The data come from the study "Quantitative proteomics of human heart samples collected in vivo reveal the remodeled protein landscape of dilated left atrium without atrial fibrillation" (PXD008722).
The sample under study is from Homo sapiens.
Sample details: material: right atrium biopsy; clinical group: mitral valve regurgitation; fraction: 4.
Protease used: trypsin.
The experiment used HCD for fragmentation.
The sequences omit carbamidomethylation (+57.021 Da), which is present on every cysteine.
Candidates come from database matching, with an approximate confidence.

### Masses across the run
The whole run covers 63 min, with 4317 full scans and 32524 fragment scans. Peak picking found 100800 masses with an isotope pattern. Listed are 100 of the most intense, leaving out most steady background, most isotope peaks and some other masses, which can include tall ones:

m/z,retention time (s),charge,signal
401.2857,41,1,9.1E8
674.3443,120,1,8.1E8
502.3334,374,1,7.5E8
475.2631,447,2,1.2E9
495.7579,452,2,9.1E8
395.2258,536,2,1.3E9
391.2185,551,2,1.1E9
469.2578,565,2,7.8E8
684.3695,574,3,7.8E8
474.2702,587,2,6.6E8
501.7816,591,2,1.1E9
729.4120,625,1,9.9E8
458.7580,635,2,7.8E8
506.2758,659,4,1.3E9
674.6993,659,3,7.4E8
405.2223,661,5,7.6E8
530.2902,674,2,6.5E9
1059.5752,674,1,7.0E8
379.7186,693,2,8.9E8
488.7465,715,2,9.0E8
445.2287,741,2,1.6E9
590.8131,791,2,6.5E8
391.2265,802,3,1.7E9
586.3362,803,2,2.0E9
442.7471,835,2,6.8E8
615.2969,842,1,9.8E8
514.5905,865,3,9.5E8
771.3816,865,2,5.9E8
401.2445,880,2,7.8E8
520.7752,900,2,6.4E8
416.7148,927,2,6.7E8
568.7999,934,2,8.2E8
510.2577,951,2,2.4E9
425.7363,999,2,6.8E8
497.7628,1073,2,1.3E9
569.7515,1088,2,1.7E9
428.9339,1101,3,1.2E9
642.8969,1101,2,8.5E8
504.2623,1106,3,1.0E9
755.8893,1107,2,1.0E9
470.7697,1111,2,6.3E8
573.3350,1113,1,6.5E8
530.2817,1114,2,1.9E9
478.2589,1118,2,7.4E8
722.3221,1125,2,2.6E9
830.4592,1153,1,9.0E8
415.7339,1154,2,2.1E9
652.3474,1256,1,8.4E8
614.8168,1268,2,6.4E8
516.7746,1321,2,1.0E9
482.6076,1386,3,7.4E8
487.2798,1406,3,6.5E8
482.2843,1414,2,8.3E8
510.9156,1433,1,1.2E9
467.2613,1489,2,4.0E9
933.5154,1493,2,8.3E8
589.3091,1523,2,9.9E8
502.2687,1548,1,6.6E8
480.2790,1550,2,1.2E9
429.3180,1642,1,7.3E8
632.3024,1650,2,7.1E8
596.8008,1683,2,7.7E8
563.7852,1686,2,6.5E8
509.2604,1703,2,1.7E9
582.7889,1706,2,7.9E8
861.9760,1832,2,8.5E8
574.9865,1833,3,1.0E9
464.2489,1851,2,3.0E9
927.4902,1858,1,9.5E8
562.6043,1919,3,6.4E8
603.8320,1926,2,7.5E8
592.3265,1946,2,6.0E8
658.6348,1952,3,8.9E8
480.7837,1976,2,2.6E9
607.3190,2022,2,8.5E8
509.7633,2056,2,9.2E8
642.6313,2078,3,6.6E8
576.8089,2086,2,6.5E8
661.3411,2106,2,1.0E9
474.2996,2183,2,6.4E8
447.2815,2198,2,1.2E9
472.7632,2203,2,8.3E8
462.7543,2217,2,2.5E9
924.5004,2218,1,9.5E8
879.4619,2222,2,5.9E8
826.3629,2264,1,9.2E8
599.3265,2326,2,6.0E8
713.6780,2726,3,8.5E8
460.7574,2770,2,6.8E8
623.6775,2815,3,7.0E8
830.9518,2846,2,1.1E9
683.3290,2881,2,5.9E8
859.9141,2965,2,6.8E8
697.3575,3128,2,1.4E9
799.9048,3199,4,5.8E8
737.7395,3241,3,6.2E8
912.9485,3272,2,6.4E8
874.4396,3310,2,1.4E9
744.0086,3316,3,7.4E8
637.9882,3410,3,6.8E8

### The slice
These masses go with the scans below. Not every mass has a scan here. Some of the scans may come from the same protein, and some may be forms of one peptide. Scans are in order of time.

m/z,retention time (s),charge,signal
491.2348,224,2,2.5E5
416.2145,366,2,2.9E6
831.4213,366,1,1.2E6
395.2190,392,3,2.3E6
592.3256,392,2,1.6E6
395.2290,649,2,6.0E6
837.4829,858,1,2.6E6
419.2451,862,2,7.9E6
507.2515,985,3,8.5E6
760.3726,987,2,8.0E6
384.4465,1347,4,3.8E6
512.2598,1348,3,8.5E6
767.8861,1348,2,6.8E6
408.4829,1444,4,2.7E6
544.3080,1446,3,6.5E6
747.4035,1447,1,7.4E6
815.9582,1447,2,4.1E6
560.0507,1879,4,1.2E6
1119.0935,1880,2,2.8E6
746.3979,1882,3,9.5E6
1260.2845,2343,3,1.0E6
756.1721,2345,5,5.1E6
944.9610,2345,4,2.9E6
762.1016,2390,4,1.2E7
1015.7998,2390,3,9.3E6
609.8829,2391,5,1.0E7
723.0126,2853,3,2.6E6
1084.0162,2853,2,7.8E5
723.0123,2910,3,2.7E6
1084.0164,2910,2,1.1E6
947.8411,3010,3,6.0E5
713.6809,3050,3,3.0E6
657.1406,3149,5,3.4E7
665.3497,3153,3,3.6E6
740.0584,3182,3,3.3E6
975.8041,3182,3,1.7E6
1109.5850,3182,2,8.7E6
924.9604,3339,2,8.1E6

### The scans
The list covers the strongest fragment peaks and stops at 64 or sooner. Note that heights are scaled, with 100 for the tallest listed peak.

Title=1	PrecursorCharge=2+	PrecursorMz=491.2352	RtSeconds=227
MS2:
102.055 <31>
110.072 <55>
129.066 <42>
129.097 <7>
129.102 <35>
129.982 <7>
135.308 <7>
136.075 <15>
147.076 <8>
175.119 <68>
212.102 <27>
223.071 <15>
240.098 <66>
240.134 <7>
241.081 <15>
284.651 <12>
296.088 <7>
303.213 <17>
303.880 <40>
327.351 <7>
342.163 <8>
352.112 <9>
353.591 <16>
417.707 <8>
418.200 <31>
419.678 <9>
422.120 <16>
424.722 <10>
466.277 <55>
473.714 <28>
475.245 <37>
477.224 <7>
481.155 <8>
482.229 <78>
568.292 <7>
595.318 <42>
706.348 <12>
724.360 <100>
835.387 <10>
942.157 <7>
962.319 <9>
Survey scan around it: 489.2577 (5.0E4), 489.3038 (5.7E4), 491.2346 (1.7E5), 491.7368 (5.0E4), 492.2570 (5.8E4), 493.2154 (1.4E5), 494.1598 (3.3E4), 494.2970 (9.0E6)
Candidates:
1) QEEEYKR, low
2) EQEEYKR, very low
Peak identities (best match):
102.055,immonium E
136.075,immonium Y
175.119,y1
240.098,b2-H2O
241.081,b2-NH3
303.213,y2
418.200,y6-H2O 2+
466.277,y3
482.229,prec-H2O 2+
595.318,y4
706.348,y5-H2O
724.360,y5
835.387,y6-H2O

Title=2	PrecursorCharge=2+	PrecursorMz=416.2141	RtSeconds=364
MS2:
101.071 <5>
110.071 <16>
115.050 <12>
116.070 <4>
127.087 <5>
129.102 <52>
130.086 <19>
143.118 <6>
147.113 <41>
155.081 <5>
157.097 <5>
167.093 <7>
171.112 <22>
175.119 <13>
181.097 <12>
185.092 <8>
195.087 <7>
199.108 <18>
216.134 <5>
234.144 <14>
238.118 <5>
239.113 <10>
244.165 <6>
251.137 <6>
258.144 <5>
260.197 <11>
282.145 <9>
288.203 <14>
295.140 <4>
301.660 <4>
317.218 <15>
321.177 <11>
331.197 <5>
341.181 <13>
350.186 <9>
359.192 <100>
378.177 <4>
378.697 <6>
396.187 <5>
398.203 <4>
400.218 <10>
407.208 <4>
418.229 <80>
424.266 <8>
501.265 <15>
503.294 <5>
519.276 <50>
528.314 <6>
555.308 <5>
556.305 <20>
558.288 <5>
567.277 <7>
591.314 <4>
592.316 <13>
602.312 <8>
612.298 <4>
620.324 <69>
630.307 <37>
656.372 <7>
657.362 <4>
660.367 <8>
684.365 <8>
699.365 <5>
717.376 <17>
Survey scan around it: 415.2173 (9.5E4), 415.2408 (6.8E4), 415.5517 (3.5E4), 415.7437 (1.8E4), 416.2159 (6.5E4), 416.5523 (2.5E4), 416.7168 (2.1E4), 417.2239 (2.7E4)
Candidates:
1) GGPTTPSSK, very high
Peak identities:
115.050,b2
127.087,GP-CO internal
129.102,y1-H2O
130.086,y1-NH3
147.113,y1
155.081,GP internal
157.097,PS-CO internal
171.112,PT-CO internal
181.097,PT-H2O internal
185.092,PS internal
199.108,PT internal
216.134,y2-H2O
234.144,y2
251.137,y5-H2O 2+
295.140,b4-H2O
301.660,y6-H2O 2+
321.177,y3
350.186,y7-H2O 2+
359.192,y7 2+
378.697,y8-H2O 2+
396.187,b5-H2O
400.218,y4-H2O
407.208,prec-H2O 2+
418.229,y4
501.265,y5-H2O
519.276,y5
602.312,y6-H2O
620.324,y6
699.365,y7-H2O
717.376,y7

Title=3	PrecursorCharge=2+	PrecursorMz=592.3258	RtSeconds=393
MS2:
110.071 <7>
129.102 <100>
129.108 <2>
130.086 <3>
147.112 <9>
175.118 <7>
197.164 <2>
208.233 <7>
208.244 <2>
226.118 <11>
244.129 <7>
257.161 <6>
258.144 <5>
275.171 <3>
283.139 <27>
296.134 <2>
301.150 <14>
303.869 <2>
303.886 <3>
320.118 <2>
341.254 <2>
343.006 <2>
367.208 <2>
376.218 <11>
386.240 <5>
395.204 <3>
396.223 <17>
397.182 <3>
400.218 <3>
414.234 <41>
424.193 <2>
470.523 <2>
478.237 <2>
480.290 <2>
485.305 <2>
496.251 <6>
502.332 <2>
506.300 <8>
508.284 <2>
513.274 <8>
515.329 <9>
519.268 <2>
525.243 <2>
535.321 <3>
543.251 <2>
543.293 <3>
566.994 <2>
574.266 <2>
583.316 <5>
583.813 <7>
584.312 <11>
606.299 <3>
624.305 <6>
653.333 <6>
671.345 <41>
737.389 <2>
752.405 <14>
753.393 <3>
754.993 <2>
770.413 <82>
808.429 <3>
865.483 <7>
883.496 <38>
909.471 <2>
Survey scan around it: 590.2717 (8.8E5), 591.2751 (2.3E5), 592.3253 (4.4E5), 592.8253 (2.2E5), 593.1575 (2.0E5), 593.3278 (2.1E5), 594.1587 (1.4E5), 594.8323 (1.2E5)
Candidates:
1) GDKIVSAHTQK, very high
Peak identities:
110.071,immonium H
129.102,y1-H2O
130.086,y1-NH3
147.112,y1
244.129,DK internal
257.161,y2-H2O
258.144,y2-NH3
275.171,y2
283.139,b3-H2O
296.134,SAH internal
301.150,b3
341.254,KIV internal
376.218,y3
386.240,a4
395.204,VSAH internal
396.223,b4-H2O
397.182,SAHT internal
414.234,b4
496.251,y4-NH3
506.300,y9 2+
513.274,y4
519.268,b10 2+
583.316,prec-H2O 2+
583.813,prec-NH3 2+
584.312,y5
653.333,y6-H2O
671.345,y6
752.405,y7-H2O
753.393,y7-NH3
770.413,y7
808.429,b8
865.483,y8-H2O
883.496,y8
909.471,b9

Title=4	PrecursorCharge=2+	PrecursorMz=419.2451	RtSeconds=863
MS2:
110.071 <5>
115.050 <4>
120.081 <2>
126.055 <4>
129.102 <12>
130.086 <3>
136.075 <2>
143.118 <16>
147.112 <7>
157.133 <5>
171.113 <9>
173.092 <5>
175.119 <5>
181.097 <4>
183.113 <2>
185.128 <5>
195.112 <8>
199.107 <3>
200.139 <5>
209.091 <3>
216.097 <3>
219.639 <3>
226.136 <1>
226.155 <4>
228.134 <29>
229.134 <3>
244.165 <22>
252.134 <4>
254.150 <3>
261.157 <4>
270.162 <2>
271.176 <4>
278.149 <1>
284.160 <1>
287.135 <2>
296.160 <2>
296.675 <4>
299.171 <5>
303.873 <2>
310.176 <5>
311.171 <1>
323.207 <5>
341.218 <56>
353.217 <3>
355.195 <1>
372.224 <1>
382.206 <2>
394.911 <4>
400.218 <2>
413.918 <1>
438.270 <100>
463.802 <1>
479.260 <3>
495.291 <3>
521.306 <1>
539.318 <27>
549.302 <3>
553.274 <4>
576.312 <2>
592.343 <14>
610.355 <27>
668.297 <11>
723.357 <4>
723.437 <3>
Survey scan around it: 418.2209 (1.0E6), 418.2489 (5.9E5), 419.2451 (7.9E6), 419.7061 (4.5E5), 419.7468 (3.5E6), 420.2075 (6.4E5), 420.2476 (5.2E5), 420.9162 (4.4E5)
Candidates:
1) GGLATPPPK, very high
Peak identities:
115.050,b2
129.102,y1-H2O
130.086,y1-NH3
143.118,GL-CO internal
147.112,y1
157.133,LA-CO internal
171.113,GL internal
173.092,AT internal
181.097,TP-H2O internal
185.128,LA internal
195.112,PP internal
199.107,TP internal
200.139,a3
219.639,y4 2+
226.155,y2-H2O
228.134,b3
244.165,y2
261.157,y5-H2O 2+
270.162,y5 2+
271.176,a4
278.149,TPP-H2O internal
296.160,TPP internal
296.675,y6-H2O 2+
299.171,b4
323.207,y3-H2O
341.218,y3
353.217,y7-H2O 2+
372.224,a5
382.206,b5-H2O
400.218,b5
438.270,y4
479.260,b6-H2O
521.306,y5-H2O
539.318,y5
576.312,b7-H2O
592.343,y6-H2O
610.355,y6
723.437,y7

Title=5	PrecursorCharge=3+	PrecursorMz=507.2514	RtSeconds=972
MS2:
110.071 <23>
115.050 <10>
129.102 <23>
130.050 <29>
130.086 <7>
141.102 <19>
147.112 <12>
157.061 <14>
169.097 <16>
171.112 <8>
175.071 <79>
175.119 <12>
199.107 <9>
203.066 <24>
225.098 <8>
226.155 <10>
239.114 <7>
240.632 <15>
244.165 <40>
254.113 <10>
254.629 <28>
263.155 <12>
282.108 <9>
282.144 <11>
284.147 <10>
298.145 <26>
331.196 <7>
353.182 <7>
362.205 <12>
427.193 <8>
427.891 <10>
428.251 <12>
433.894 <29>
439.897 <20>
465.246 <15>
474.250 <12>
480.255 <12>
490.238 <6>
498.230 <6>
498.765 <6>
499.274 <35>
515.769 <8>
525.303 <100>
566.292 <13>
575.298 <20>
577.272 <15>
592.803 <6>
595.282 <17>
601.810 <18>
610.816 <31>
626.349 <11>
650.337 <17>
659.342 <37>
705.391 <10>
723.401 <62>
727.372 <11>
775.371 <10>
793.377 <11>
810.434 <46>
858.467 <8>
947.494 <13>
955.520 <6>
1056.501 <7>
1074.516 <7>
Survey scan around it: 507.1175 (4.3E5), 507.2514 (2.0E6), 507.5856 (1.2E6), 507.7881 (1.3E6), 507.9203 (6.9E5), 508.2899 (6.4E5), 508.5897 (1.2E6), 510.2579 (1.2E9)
Candidates:
1) DSPATTHSPTPPSPK, very high
Peak identities:
110.071,immonium H
129.102,y1-H2O
130.086,y1-NH3
141.102,PA-CO internal
147.112,y1
169.097,PA internal
171.112,PT-CO internal
175.071,a2
199.107,PT internal
203.066,b2
225.098,HS internal
226.155,y2-H2O
239.114,TH internal
244.165,y2
263.155,y5 2+
282.108,b3-H2O
282.144,PPS internal
331.196,y3
362.205,y7 2+
427.193,TTHS internal
428.251,y4
439.897,y13 3+
465.246,y9-H2O 2+
474.250,y9 2+
498.230,b10 2+
515.769,y10-H2O 2+
525.303,y5
566.292,y11-H2O 2+
575.298,y11 2+
595.282,b12 2+
601.810,y12-H2O 2+
610.816,y12 2+
626.349,y6
650.337,y13-H2O 2+
659.342,y13 2+
705.391,y7-H2O
723.401,y7
810.434,y8
947.494,y9

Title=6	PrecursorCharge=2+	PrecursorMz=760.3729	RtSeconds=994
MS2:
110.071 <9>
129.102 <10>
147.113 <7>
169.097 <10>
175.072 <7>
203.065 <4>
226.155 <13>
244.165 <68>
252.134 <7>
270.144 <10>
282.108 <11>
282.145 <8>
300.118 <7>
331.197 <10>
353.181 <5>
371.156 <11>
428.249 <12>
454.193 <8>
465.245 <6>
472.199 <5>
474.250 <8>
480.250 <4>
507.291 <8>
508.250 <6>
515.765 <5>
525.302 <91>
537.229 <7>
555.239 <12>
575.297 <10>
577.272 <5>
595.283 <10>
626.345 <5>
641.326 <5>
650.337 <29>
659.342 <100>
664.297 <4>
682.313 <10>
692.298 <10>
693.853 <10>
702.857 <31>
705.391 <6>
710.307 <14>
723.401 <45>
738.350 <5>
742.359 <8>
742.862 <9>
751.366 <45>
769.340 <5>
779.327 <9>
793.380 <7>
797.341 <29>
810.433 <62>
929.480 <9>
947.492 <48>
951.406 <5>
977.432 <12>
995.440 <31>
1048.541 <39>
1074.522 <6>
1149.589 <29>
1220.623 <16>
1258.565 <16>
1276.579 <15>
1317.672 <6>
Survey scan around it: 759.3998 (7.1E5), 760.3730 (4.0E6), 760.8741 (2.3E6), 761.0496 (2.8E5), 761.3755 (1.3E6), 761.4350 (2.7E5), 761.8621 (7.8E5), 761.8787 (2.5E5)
Same neutral mass as scan 5, at another charge and at about the same time. Shared peaks include that scan's y5, y6, y7, y8, y9, y9 2+, y11 2+ and y13 2+.
Candidates:
1) DSPATTHSPTPPSPK, very high
Peak identities:
110.071,immonium H
129.102,y1-H2O
147.113,y1
169.097,PA internal
175.072,a2
203.065,b2
226.155,y2-H2O
244.165,y2
252.134,PAT-H2O internal
270.144,PAT internal
282.108,b3-H2O
282.145,PPS internal
300.118,b3
331.197,y3
371.156,b4
428.249,y4
454.193,b5-H2O
465.245,y9-H2O 2+
472.199,b5
474.250,y9 2+
507.291,y5-H2O
508.250,PATTH internal
515.765,y10-H2O 2+
525.302,y5
555.239,b6-H2O
575.297,y11 2+
595.283,PATTHS internal
626.345,y6
650.337,y13-H2O 2+
659.342,y13 2+
682.313,a7
692.298,b7-H2O
693.853,y14-H2O 2+
702.857,y14 2+
705.391,y7-H2O
710.307,b7
723.401,y7
751.366,prec-H2O 2+
769.340,a8
779.327,b8-H2O
797.341,b8
810.433,y8
929.480,y9-H2O
947.492,y9
977.432,b10-H2O
995.440,b10
1048.541,y10
1149.589,y11
1220.623,y12
1258.565,b13-H2O
1276.579,b13
1317.672,y13

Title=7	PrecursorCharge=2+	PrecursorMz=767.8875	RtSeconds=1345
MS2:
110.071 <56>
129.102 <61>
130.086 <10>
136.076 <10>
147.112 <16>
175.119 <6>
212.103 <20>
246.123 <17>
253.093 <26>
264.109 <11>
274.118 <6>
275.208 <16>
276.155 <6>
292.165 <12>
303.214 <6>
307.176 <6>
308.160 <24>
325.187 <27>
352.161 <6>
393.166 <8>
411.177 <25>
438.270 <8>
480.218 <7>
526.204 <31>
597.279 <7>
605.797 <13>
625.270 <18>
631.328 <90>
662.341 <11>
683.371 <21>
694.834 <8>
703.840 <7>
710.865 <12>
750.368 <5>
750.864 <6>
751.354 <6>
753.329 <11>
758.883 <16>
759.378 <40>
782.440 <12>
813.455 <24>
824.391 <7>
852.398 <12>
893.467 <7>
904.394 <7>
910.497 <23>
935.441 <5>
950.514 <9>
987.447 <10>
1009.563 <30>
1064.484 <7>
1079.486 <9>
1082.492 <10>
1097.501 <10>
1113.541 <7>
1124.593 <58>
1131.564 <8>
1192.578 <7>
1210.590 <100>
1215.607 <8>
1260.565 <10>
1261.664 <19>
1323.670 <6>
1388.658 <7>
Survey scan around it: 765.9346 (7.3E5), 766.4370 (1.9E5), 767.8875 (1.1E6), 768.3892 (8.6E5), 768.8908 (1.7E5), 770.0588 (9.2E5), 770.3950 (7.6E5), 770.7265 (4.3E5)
Candidates:
1) SWHDVQVSSAYKK, very high
Peak identities:
110.071,immonium H
129.102,y1-H2O
130.086,y1-NH3
136.076,immonium Y
147.112,y1
246.123,a2
253.093,HD internal
274.118,b2
275.208,y2
292.165,YK internal
352.161,HDV internal
393.166,b3-H2O
411.177,b3
438.270,y3
480.218,HDVQ internal
526.204,b4
597.279,a5
625.270,b5
631.328,y11 2+
683.371,y6
694.834,b12 2+
753.329,b6
758.883,prec-H2O 2+
759.378,prec-NH3 2+
782.440,y7
852.398,b7
893.467,y8-NH3
910.497,y8
1009.563,y9
1079.486,b10-H2O
1097.501,b10
1124.593,y10
1260.565,b11
1388.658,b12

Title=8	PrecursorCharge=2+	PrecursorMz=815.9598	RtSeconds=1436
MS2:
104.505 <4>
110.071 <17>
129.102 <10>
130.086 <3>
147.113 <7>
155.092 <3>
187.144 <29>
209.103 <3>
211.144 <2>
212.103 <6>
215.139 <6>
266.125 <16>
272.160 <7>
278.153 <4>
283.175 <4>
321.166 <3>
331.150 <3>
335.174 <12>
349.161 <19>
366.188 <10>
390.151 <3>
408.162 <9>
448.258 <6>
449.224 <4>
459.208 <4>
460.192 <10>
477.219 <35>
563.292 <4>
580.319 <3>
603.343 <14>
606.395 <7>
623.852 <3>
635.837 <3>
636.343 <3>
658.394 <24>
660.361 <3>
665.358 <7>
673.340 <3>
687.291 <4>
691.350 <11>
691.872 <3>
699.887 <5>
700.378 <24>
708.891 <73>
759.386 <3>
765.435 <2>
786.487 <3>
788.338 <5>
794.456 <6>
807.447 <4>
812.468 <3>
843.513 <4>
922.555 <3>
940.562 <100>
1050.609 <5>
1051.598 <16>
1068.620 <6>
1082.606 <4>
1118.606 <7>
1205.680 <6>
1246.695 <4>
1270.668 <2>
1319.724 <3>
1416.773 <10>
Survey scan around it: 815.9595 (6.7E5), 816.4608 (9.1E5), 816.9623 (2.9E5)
Candidates:
1) TIPNHQPGKPLLGMK, very high
Peak identities:
110.071,immonium H
129.102,y1-H2O
130.086,y1-NH3
147.113,y1
187.144,a2
211.144,IP internal
212.103,PN internal
215.139,b2
266.125,HQ internal
278.153,y2
283.175,PGK internal
335.174,y3
349.161,PNH internal
448.258,y4
477.219,PNHQ internal
563.292,b5
603.343,y11 2+
606.395,PGKPLL internal
658.394,y6
660.361,y12 2+
673.340,b6-H2O
691.350,b6
700.378,y13-NH3 2+
708.891,y13 2+
765.435,y14 2+
786.487,y7
807.447,prec-NH3 2+
843.513,y8
940.562,y9
1051.598,y10-NH3
1068.620,y10
1205.680,y11
1319.724,y12
1416.773,y13

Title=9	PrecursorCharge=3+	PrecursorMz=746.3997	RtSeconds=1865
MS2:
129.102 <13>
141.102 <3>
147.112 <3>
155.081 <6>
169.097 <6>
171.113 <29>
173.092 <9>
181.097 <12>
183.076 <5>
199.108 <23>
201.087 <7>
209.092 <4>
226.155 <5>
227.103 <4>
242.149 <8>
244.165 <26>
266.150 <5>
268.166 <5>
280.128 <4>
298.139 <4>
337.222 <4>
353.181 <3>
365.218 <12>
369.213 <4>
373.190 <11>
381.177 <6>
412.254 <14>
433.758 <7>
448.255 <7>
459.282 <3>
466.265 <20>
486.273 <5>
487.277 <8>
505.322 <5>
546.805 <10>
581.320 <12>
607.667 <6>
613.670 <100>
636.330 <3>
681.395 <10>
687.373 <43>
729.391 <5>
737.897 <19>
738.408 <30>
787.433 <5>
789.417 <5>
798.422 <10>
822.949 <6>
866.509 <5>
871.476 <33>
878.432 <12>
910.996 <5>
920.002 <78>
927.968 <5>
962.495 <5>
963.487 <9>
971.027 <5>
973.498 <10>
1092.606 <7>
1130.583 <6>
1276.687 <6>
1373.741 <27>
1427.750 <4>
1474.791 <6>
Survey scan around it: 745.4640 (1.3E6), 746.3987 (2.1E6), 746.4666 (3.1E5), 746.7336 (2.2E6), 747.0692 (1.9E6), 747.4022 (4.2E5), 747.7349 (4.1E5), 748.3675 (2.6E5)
Candidates:
1) EAPTPPAVTPPSPEKGPATPAPK, very high
Peak identities:
129.102,y1-H2O
141.102,AP-CO internal
147.112,y1
155.081,GP internal
169.097,AP internal
171.113,AV internal
173.092,a2
181.097,PT-H2O internal
183.076,b2-H2O
199.108,PT internal
201.087,b2
209.092,PE-H2O internal
226.155,y2-H2O
227.103,PE internal
244.165,y2
266.150,PPA internal
268.166,PAV internal
280.128,b3-H2O
298.139,b3
365.218,PPAV internal
369.213,PAVT internal
381.177,b4-H2O
412.254,y4
433.758,y9 2+
466.265,PPAVT internal
546.805,y11 2+
581.320,y12-H2O 2+
636.330,PPSPEK internal
681.395,y7
687.373,y14 2+
729.391,y15-NH3 2+
737.897,y15 2+
738.408,y8
787.433,y16 2+
822.949,y17 2+
866.509,y9
871.476,y18 2+
910.996,y19-H2O 2+
920.002,y19 2+
1092.606,y11
1276.687,y13
1373.741,y14
1474.791,y15

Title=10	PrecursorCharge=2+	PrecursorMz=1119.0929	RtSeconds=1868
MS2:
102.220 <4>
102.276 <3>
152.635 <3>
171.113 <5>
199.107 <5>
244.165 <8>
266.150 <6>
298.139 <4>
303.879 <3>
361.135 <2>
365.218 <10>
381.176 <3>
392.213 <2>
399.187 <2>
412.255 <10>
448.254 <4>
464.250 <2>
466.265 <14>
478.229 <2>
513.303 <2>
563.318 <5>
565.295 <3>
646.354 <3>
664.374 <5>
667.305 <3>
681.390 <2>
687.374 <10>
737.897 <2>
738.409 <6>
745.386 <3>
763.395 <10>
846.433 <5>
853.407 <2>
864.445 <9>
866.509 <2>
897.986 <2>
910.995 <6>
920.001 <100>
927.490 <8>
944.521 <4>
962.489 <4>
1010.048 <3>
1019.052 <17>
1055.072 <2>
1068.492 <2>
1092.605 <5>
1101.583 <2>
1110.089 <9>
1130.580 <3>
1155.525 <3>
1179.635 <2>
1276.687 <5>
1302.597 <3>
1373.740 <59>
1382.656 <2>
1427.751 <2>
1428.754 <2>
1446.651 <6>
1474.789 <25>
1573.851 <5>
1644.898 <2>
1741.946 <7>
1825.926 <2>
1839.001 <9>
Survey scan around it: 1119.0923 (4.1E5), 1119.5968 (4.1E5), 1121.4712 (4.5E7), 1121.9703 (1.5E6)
The same neutral mass as scan 9, at another charge and at about the same time. Shared peaks include that scan's y9, y11, y13, y14, y14 2+, y15, y15 2+ and y19 2+.
Candidates:
1) EAPTPPAVTPPSPEKGPATPAPK, very high
Peak identities:
171.113,AV internal
199.107,PT internal
244.165,y2
266.150,PPA internal
298.139,b3
365.218,PPAV internal
381.176,b4-H2O
399.187,b4
412.255,y4
464.250,PTPPA internal
466.265,PPAVT internal
478.229,b5-H2O
513.303,y5
563.318,PTPPAV internal
681.390,y7
687.374,y14 2+
737.897,y15 2+
738.409,y8
745.386,b8-H2O
763.395,b8
846.433,b9-H2O
864.445,b9
866.509,y9
910.995,y19-H2O 2+
920.001,y19 2+
1010.048,y21-H2O 2+
1019.052,y21 2+
1092.605,y11
1110.089,prec-H2O 2+
1179.635,y12
1276.687,y13
1373.740,y14
1474.789,y15
1573.851,y16
1644.898,y17
1741.946,y18
1825.926,b19
1839.001,y19

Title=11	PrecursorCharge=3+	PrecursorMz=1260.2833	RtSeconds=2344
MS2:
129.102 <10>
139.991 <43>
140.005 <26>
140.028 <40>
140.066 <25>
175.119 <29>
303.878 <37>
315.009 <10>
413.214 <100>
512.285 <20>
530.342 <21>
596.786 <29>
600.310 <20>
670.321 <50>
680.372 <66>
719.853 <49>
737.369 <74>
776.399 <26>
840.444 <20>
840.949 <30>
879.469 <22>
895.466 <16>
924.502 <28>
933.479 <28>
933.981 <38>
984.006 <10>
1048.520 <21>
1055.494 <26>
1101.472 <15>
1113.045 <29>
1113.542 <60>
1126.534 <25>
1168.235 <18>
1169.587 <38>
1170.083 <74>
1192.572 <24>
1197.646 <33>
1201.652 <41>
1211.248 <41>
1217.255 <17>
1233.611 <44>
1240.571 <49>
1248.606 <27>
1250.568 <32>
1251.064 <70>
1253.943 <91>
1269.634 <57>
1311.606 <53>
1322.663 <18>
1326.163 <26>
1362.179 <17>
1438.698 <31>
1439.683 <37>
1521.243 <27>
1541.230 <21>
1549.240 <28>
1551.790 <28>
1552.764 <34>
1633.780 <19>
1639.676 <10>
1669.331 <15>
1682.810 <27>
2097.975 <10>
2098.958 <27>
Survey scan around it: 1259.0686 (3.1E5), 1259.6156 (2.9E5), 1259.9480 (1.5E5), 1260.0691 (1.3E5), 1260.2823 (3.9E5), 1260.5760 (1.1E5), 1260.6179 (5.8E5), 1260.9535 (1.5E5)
Candidates:
1) SRVQEHPASAEFVLKGETEELQANACTNPAVHEK selected as M+2, very high
Peak identities:
129.102,y1-H2O
413.214,y3
512.285,y4
596.786,b11 2+
600.310,b5
670.321,b12 2+
680.372,y6
719.853,b13 2+
737.369,b6
776.399,b14 2+
840.444,b15 2+
840.949,b15 2+ iso1
895.466,y8
933.479,b17 2+
933.981,b17 2+ iso1
984.006,b18 2+
1048.520,b19 2+
1055.494,y9
1113.045,b20 2+
1113.542,y20 2+
1126.534,y10
1169.587,b21 2+
1170.083,y21 2+
1192.572,b11
1233.611,b22 2+
1240.571,y11
1253.943,prec-NH3 3+
1311.606,y12
1326.163,b24 2+
1438.698,b13
1439.683,y13
1549.240,b28 2+
1551.790,b14
1552.764,y14
1682.810,b31 2+
2097.975,y19

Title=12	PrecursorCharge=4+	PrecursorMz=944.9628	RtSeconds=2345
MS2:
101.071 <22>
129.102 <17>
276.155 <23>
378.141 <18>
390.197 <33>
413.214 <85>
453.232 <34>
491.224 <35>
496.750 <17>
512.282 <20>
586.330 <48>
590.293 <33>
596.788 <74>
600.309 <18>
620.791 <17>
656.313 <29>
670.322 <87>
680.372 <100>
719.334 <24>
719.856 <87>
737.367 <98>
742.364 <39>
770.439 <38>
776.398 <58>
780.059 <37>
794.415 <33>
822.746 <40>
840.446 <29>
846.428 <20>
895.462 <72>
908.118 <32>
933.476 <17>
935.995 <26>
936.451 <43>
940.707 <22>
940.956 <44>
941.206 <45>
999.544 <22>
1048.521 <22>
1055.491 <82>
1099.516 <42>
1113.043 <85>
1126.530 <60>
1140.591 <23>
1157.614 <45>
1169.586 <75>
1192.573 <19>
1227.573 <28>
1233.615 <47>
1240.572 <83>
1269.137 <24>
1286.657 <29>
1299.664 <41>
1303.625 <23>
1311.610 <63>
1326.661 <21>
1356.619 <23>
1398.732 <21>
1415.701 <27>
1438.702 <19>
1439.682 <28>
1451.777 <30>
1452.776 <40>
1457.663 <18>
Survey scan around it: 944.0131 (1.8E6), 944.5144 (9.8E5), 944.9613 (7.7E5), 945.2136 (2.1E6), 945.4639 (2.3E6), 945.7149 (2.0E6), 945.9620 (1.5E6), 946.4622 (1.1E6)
Candidates:
1) SRVQEHPASAEFVLKGETEELQANACTNPAVHEK, very high
Peak identities:
101.071,immonium Q
129.102,y1-H2O
276.155,y2
413.214,y3
453.232,b8 2+
496.750,b9 2+
512.282,y4
596.788,b11 2+
600.309,b5
620.791,y11 2+
656.313,y12 2+
670.322,b12 2+
680.372,y6
719.856,b13 2+
737.367,b6
742.364,b20 3+
776.398,b14 2+
780.059,b21 3+
794.415,y7
822.746,b22 3+
840.446,b15 2+
846.428,b23 3+
895.462,y8
908.118,b25 3+
933.476,b17 2+
940.707,prec-NH3 4+
940.956,prec-NH3 4+ iso1
941.206,prec-NH3 4+ iso2
1048.521,b19 2+
1055.491,y9
1113.043,b20 2+
1126.530,y10
1169.586,b21 2+
1192.573,b11
1233.615,b22 2+
1240.572,y11
1269.137,b23 2+
1311.610,y12
1438.702,b13

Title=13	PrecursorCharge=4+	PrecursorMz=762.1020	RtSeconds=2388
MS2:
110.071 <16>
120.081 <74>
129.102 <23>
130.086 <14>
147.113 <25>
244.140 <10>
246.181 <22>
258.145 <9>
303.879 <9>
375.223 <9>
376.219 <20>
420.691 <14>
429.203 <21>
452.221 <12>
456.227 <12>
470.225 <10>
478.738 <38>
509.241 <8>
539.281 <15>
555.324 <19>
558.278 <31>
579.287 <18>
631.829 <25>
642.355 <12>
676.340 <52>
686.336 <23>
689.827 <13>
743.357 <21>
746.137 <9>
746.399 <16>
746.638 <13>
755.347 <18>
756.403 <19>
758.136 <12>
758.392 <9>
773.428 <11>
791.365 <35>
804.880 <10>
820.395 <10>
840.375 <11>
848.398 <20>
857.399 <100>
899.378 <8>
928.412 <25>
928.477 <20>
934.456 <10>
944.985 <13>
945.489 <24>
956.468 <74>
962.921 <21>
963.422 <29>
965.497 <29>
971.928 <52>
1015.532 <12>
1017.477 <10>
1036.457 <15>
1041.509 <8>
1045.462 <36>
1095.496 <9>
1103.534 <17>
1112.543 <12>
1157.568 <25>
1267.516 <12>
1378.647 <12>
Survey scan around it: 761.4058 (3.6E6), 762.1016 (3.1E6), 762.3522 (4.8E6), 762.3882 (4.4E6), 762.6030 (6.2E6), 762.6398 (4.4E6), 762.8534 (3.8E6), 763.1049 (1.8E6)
Candidates:
1) SRWQQGNVFSCSVMHEALHN(deam)HYTQK, very high
Peak identities:
110.071,immonium H
120.081,immonium F
129.102,y1-H2O
130.086,y1-NH3
147.113,y1
244.140,b2
258.145,y2-NH3
376.219,y3
420.691,b7-NH3 2+
429.203,b7 2+
470.225,b8-NH3 2+
478.738,b8 2+
539.281,y4
558.278,b4
676.340,y5
686.336,b5
689.827,y11 2+
743.357,b6
755.347,y12 2+
791.365,y6
804.880,y13 2+
840.375,b7-NH3
848.398,y14 2+
857.399,b7
928.477,a8
956.468,b8
962.921,y16-H2O 2+
963.422,y16-NH3 2+
971.928,y16 2+
1036.457,y17-H2O 2+
1041.509,y8
1045.462,y17 2+
1103.534,b9
1112.543,y9
1378.647,y11

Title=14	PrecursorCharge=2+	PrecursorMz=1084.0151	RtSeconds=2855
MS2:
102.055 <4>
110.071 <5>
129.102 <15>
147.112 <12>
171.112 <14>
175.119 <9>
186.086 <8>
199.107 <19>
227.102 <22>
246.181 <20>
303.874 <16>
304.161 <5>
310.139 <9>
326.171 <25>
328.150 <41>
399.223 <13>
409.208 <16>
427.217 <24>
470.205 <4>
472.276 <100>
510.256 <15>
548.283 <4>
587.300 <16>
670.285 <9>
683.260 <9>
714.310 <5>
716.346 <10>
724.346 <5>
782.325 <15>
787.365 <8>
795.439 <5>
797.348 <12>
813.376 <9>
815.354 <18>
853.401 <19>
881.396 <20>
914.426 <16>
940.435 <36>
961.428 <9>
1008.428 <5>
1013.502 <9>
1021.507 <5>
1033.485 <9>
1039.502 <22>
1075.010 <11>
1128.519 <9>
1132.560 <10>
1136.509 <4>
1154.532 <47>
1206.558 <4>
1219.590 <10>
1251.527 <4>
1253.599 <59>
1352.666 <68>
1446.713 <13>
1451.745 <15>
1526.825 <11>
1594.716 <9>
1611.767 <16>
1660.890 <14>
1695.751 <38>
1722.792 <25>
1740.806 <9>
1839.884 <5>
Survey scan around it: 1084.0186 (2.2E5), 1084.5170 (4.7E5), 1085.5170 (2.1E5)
Candidates:
1) TPEVT(fo)CVVVDVSHEDPEVK, high
Peak identities:
102.055,immonium E
110.071,immonium H
129.102,y1-H2O
147.112,y1
171.112,a2
199.107,b2
227.102,PE internal
246.181,y2
310.139,b3-H2O
326.171,PEV internal
328.150,b3
399.223,a4
409.208,b4-H2O
427.217,b4
472.276,y4
587.300,y5
714.310,PEVT(fo)CV internal
716.346,y6
787.365,a7
797.348,b7-H2O
815.354,b7
853.401,y7
914.426,b8
940.435,y8
961.428,b17 2+
1013.502,b9
1033.485,y18 2+
1039.502,y9
1075.010,prec-H2O 2+
1128.519,b10
1136.509,y10-H2O
1154.532,y10
1253.599,y11
1352.666,y12
1451.745,y13
1611.767,y14
1695.751,b15
1722.792,y15-H2O
1740.806,y15
1839.884,y16

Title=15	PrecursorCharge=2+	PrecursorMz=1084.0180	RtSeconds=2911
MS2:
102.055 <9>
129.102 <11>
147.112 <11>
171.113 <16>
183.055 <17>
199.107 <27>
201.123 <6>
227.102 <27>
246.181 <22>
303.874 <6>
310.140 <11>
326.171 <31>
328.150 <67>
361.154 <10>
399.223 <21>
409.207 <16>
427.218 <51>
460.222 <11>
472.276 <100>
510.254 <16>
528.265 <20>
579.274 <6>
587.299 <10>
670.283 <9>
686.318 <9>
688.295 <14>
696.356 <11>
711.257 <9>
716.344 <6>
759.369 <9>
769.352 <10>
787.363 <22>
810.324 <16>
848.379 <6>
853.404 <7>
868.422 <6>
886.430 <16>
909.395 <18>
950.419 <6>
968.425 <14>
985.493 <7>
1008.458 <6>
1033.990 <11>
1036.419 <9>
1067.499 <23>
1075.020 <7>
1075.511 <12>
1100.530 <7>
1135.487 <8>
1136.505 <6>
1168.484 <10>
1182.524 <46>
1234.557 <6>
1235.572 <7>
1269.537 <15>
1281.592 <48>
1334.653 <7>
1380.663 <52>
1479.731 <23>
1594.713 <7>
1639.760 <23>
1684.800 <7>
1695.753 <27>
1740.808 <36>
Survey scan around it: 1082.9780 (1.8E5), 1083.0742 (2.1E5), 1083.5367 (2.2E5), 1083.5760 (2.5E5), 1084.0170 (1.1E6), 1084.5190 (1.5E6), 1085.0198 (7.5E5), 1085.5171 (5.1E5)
Same precursor as scan 14. A modification may sit on another residue here, which would move the fragments between the two sites. Recurring here: that scan's b15, y1, y2, y4, y5, y6, y7 and y15.
Candidates:
1) TPEVTCVVVDVS(fo)HEDPEVK, high
Peak identities:
102.055,immonium E
129.102,y1-H2O
147.112,y1
171.113,a2
199.107,b2
201.123,VT internal
227.102,PE internal
246.181,y2
310.140,b3-H2O
326.171,PEV internal
328.150,b3
361.154,VTC internal
399.223,a4
409.207,b4-H2O
427.218,b4
460.222,VTCV internal
472.276,y4
510.254,b5-H2O
528.265,b5
587.299,y5
670.283,b6-H2O
686.318,PEVTCV internal
688.295,b6
716.344,y6
759.369,a7
769.352,b7-H2O
787.363,b7
848.379,b15 2+
853.404,y7
868.422,b8-H2O
886.430,b8
950.419,y8-H2O
968.425,y8
985.493,b9
1067.499,y9
1100.530,b10
1182.524,y10
1281.592,y11
1380.663,y12
1479.731,y13
1639.760,y14
1695.753,b15
1740.808,y15

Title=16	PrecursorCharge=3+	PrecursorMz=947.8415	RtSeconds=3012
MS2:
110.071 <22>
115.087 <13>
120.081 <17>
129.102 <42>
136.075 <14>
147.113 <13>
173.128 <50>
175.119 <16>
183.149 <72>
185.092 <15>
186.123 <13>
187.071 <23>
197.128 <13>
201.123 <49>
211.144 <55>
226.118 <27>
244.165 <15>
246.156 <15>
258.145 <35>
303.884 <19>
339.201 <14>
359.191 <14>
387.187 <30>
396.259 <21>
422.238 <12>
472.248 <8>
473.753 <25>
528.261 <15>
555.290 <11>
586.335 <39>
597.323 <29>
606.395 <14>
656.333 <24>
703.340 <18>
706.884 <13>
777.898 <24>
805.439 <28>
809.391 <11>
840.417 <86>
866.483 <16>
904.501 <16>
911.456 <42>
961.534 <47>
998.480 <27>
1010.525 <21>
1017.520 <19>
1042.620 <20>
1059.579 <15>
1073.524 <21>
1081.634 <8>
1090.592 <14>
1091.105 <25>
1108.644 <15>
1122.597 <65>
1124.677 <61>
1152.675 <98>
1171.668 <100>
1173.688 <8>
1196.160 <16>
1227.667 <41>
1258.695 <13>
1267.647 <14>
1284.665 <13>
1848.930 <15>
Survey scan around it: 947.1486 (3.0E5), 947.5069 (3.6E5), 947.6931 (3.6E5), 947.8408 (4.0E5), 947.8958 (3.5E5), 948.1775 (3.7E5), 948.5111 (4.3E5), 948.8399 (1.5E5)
Candidates:
1) SLGEPLPIGKPASSM(ox)TSPLGVNSSASVIK selected as M+1, high
Peak identities:
129.102,y1-H2O
147.113,y1
173.128,a2
201.123,b2
258.145,b3
359.191,a4
387.187,b4
396.259,PIGK internal
586.335,y12 2+
597.323,b6
606.395,PLPIGK internal
805.439,y8
904.501,y9
961.534,y10
1017.520,y21 2+
1090.592,y23-CH4SO 2+
1122.597,y23 2+
1171.668,y12
1227.667,y25 2+
1258.695,y13
1848.930,y19

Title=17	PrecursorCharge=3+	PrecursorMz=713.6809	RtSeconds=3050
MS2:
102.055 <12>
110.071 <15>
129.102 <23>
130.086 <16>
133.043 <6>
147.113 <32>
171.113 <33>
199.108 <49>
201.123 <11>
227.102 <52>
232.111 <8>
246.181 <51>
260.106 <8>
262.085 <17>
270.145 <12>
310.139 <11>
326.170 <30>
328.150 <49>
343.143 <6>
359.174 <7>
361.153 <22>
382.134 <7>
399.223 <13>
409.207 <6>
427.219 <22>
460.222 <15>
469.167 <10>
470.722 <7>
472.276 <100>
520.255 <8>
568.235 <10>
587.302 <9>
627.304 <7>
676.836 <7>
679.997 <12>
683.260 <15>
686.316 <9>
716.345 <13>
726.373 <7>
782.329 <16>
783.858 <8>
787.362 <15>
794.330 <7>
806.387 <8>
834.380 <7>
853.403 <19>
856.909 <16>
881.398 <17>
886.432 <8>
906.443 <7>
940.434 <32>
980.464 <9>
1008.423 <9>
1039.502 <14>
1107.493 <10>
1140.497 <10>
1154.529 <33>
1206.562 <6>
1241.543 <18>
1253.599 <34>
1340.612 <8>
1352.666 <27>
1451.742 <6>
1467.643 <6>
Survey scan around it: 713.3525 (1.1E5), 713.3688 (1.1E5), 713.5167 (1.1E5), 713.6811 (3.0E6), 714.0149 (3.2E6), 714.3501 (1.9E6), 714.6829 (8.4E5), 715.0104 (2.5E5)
Compared with scan 14, the neutral mass is about 27.99 Da lighter. Recurring here: scan 14's y6, y7, y8, y9, y10, y11, y12 and y13. Moved by the same mass: scan 14's b7 to 787.362, b8 to 886.432.
Candidates:
1) TPEVTCVVVDVSHEDPEVK, very high
Peak identities:
102.055,immonium E
110.071,immonium H
129.102,y1-H2O
130.086,y1-NH3
133.043,immonium C(cam)
147.113,y1
171.113,a2
199.108,b2
201.123,VT internal
227.102,PE internal
232.111,CV-CO internal
246.181,y2
260.106,CV internal
262.085,TC internal
310.139,b3-H2O
326.170,PEV internal
328.150,b3
343.143,VTC-H2O internal
359.174,CVV internal
361.153,VTC internal
382.134,HED internal
399.223,a4
409.207,b4-H2O
427.219,b4
460.222,VTCV internal
469.167,SHED internal
470.722,y8 2+
472.276,y4
520.255,y9 2+
587.302,y5
627.304,y11 2+
676.836,y12 2+
679.997,y18 3+
686.316,PEVTCV internal
716.345,y6
726.373,y13 2+
787.362,b7
806.387,y14 2+
834.380,b15 2+
853.403,y7
856.909,y15 2+
886.432,b8
906.443,y16 2+
940.434,y8
1039.502,y9
1154.529,y10
1253.599,y11
1352.666,y12
1451.742,y13

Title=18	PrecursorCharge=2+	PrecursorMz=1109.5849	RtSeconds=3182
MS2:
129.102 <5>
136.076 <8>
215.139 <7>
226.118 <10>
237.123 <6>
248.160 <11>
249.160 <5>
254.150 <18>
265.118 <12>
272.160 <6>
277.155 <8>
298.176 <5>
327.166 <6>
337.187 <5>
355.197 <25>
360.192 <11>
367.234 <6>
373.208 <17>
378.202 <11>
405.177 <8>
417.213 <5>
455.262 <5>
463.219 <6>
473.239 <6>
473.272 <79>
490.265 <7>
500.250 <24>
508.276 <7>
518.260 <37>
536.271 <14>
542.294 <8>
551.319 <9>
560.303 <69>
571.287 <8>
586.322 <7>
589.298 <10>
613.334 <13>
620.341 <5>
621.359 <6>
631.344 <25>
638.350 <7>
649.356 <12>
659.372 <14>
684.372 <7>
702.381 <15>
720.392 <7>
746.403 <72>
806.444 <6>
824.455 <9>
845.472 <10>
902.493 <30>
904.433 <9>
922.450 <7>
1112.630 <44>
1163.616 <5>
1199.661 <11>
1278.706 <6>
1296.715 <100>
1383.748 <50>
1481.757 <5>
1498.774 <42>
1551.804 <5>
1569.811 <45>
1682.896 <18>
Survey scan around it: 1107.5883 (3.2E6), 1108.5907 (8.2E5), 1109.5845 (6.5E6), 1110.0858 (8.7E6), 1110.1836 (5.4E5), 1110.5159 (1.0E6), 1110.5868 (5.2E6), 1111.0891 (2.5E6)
Candidates:
1) GTLTYLADSPSPLGVSVSPQTK, very high
Peak identities:
129.102,y1-H2O
136.076,immonium Y
215.139,TL internal
226.118,PQ internal
237.123,TY-CO internal
248.160,y2
249.160,YL-CO internal
254.150,b3-H2O
265.118,TY internal
272.160,b3
277.155,YL internal
298.176,SPL internal
327.166,PQT internal
355.197,b4-H2O
360.192,LTY-H2O internal
367.234,PLGV internal
373.208,b4
378.202,LTY internal
455.262,y4-H2O
463.219,YLAD internal
473.272,y4
508.276,a5
518.260,b5-H2O
536.271,b5
542.294,y5-H2O
551.319,PSPLGV internal
560.303,y5
621.359,a6
631.344,b6-H2O
649.356,b6
659.372,y6
702.381,b7-H2O
720.392,b7
746.403,y7
845.472,y8
902.493,y9
904.433,b9-H2O
922.450,b9
1112.630,y11
1199.661,y12
1278.706,y13-H2O
1296.715,y13
1383.748,y14
1481.757,y15-NH3
1498.774,y15
1551.804,y16-H2O
1569.811,y16
1682.896,y17

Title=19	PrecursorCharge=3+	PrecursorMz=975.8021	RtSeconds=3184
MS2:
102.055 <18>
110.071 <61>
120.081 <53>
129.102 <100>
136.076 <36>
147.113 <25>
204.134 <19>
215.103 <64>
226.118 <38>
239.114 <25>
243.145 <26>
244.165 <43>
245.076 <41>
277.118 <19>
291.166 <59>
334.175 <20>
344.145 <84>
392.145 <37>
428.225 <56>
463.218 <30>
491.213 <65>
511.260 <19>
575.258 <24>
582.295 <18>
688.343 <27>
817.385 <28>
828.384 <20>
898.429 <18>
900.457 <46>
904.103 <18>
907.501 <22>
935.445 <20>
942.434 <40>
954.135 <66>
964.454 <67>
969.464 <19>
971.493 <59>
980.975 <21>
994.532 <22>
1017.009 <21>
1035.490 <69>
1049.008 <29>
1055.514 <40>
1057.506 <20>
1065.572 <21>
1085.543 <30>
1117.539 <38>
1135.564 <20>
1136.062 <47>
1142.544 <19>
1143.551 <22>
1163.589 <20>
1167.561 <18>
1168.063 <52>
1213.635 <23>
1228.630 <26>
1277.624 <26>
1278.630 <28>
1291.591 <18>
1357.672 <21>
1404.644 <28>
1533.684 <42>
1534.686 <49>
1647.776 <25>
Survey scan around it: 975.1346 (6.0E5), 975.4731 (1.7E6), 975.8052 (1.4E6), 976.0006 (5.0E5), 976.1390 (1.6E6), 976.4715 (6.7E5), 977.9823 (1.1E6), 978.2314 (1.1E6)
Candidates:
1) VDEFVTHNLSFDEIN(deam)KAFELM(ox)HSGK selected as M+1, moderate
2) VDEFVTHNLSFDEINKAFELM(ox)HSGK selected as M+2, very low
Peak identities (best match):
102.055,immonium E
110.071,immonium H
120.081,immonium F
129.102,y1-H2O
147.113,y1
204.134,y2
215.103,b2
239.114,TH internal
245.076,DE internal
277.118,EF internal
291.166,y3
344.145,b3
392.145,DEF internal
428.225,y4
463.218,a4
491.213,b4
511.260,y5-CH4SO
575.258,y5
582.295,y10 2+
688.343,y6
817.385,y7
828.384,b7
900.457,y8-CH4SO
904.103,y23 3+
935.445,y16 2+
942.434,b8
954.135,prec-CH4SO 3+
964.454,y8
969.464,prec-H2O 3+
971.493,y9-CH4SO
980.975,b17 2+
1035.490,y9
1049.008,y18 2+
1055.514,b9
1117.539,y19 2+
1136.062,y20-CH4SO 2+
1142.544,b10
1143.551,b10 iso1
1163.589,y10
1168.063,y20 2+
1278.630,y11
1404.644,b12
1533.684,b13
1534.686,b13 iso1

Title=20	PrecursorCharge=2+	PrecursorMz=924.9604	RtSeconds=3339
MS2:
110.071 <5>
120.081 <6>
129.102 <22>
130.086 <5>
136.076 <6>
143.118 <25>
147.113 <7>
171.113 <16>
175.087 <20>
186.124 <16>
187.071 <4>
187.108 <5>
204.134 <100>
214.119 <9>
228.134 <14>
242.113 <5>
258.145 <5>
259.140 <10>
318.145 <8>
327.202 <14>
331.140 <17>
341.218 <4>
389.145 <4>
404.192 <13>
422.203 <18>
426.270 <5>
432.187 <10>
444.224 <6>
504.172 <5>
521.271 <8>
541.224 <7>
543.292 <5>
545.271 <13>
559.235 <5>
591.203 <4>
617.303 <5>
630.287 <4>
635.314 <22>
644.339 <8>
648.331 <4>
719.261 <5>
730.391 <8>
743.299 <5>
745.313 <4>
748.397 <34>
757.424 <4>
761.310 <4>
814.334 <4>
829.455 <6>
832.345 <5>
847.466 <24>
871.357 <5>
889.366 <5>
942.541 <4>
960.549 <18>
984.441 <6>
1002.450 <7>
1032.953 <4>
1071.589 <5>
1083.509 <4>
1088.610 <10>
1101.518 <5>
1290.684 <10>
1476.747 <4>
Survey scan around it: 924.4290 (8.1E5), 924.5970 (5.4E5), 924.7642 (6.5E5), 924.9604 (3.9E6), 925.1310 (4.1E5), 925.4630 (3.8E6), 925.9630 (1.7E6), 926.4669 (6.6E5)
Candidates: no peptide assigned

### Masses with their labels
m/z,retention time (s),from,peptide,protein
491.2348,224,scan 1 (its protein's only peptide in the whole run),QEEEYKR (uncertain),"SFSWAP, if the peptide is right (rests on one peptide)"
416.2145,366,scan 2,GGPTTPSSK,NACA
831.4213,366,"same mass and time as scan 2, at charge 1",GGPTTPSSK,NACA
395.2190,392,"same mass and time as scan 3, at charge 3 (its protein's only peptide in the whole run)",GDKIVSAHTQK,GUF1 (rests on one peptide)
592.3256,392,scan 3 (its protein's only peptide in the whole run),GDKIVSAHTQK,GUF1 (rests on one peptide)
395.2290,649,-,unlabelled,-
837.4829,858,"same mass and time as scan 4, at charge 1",GGLATPPPK,NACA
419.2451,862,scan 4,GGLATPPPK,NACA
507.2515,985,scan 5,DSPATTHSPTPPSPK,NACA
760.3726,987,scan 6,DSPATTHSPTPPSPK,NACA
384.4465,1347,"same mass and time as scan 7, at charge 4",SWHDVQVSSAYKK,a variant or close relative of TPD52L2
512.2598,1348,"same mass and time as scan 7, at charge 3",SWHDVQVSSAYKK,a variant or close relative of TPD52L2
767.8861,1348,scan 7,SWHDVQVSSAYKK,a variant or close relative of TPD52L2
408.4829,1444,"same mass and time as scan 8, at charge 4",TIPNHQPGKPLLGMK,COQ3
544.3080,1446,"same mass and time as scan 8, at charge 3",TIPNHQPGKPLLGMK,COQ3
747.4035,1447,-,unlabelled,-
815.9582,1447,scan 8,TIPNHQPGKPLLGMK,COQ3
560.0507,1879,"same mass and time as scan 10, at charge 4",EAPTPPAVTPPSPEKGPATPAPK,NACA
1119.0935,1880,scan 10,EAPTPPAVTPPSPEKGPATPAPK,NACA
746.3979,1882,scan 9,EAPTPPAVTPPSPEKGPATPAPK,NACA
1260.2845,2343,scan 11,SRVQEHPASAEFVLKGETEELQANACTNPAVHEK selected as M+2,COQ3
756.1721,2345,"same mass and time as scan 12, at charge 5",SRVQEHPASAEFVLKGETEELQANACTNPAVHEK,COQ3
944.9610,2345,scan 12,SRVQEHPASAEFVLKGETEELQANACTNPAVHEK,COQ3
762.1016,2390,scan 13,SRWQQGNVFSCSVMHEALHN(deam)HYTQK,Immunoglobulin gamma-1 heavy chain (P0DOX5) (or a close relative)
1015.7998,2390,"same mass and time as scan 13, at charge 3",SRWQQGNVFSCSVMHEALHN(deam)HYTQK,Immunoglobulin gamma-1 heavy chain (P0DOX5) (or a close relative)
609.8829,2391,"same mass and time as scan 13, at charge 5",SRWQQGNVFSCSVMHEALHN(deam)HYTQK,Immunoglobulin gamma-1 heavy chain (P0DOX5) (or a close relative)
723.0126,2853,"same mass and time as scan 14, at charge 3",TPEVT(fo)CVVVDVSHEDPEVK,Immunoglobulin gamma-1 heavy chain (P0DOX5) (or a close relative)
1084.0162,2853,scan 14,TPEVT(fo)CVVVDVSHEDPEVK,Immunoglobulin gamma-1 heavy chain (P0DOX5) (or a close relative)
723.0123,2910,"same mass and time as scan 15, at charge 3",TPEVTCVVVDVS(fo)HEDPEVK,Immunoglobulin gamma-1 heavy chain (P0DOX5) (or a close relative)
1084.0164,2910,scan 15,TPEVTCVVVDVS(fo)HEDPEVK,Immunoglobulin gamma-1 heavy chain (P0DOX5) (or a close relative)
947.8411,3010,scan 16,SLGEPLPIGKPASSM(ox)TSPLGVNSSASVIK selected as M+1,NACA
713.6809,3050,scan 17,TPEVTCVVVDVSHEDPEVK,Immunoglobulin gamma-1 heavy chain (P0DOX5) (or a close relative)
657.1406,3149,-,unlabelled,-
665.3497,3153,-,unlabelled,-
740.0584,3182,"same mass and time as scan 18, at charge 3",GTLTYLADSPSPLGVSVSPQTK,NACA
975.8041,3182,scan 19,VDEFVTHNLSFDEIN(deam)KAFELM(ox)HSGK selected as M+1 (uncertain),ADH5
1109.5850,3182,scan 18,GTLTYLADSPSPLGVSVSPQTK,NACA
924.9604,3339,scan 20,unlabelled,-

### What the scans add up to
- Scans 2, 4, 5, 6, 9, 10, 16 and 18: 6 peptides of Nascent polypeptide-associated complex subunit alpha, muscle-specific form (NACA, E9PAV3). These scans cover residues 594-622, 785-806, 848-862, 1138-1146, 1358-1366 and 1612-1634 of its 2078 residues.
- Scans 8, 11 and 12: 2 peptides of Ubiquinone biosynthesis O-methyltransferase, mitochondrial (COQ3, Q9NZJ6). These scans cover residues 135-149 and 333-366 of its 369 residues.
- Scans 13, 14, 15 and 17: 2 peptides of Immunoglobulin gamma-1 heavy chain (P0DOX5). These scans cover residues 258-276 and 417-441 of its 449 residues. Each could also come from a close relative.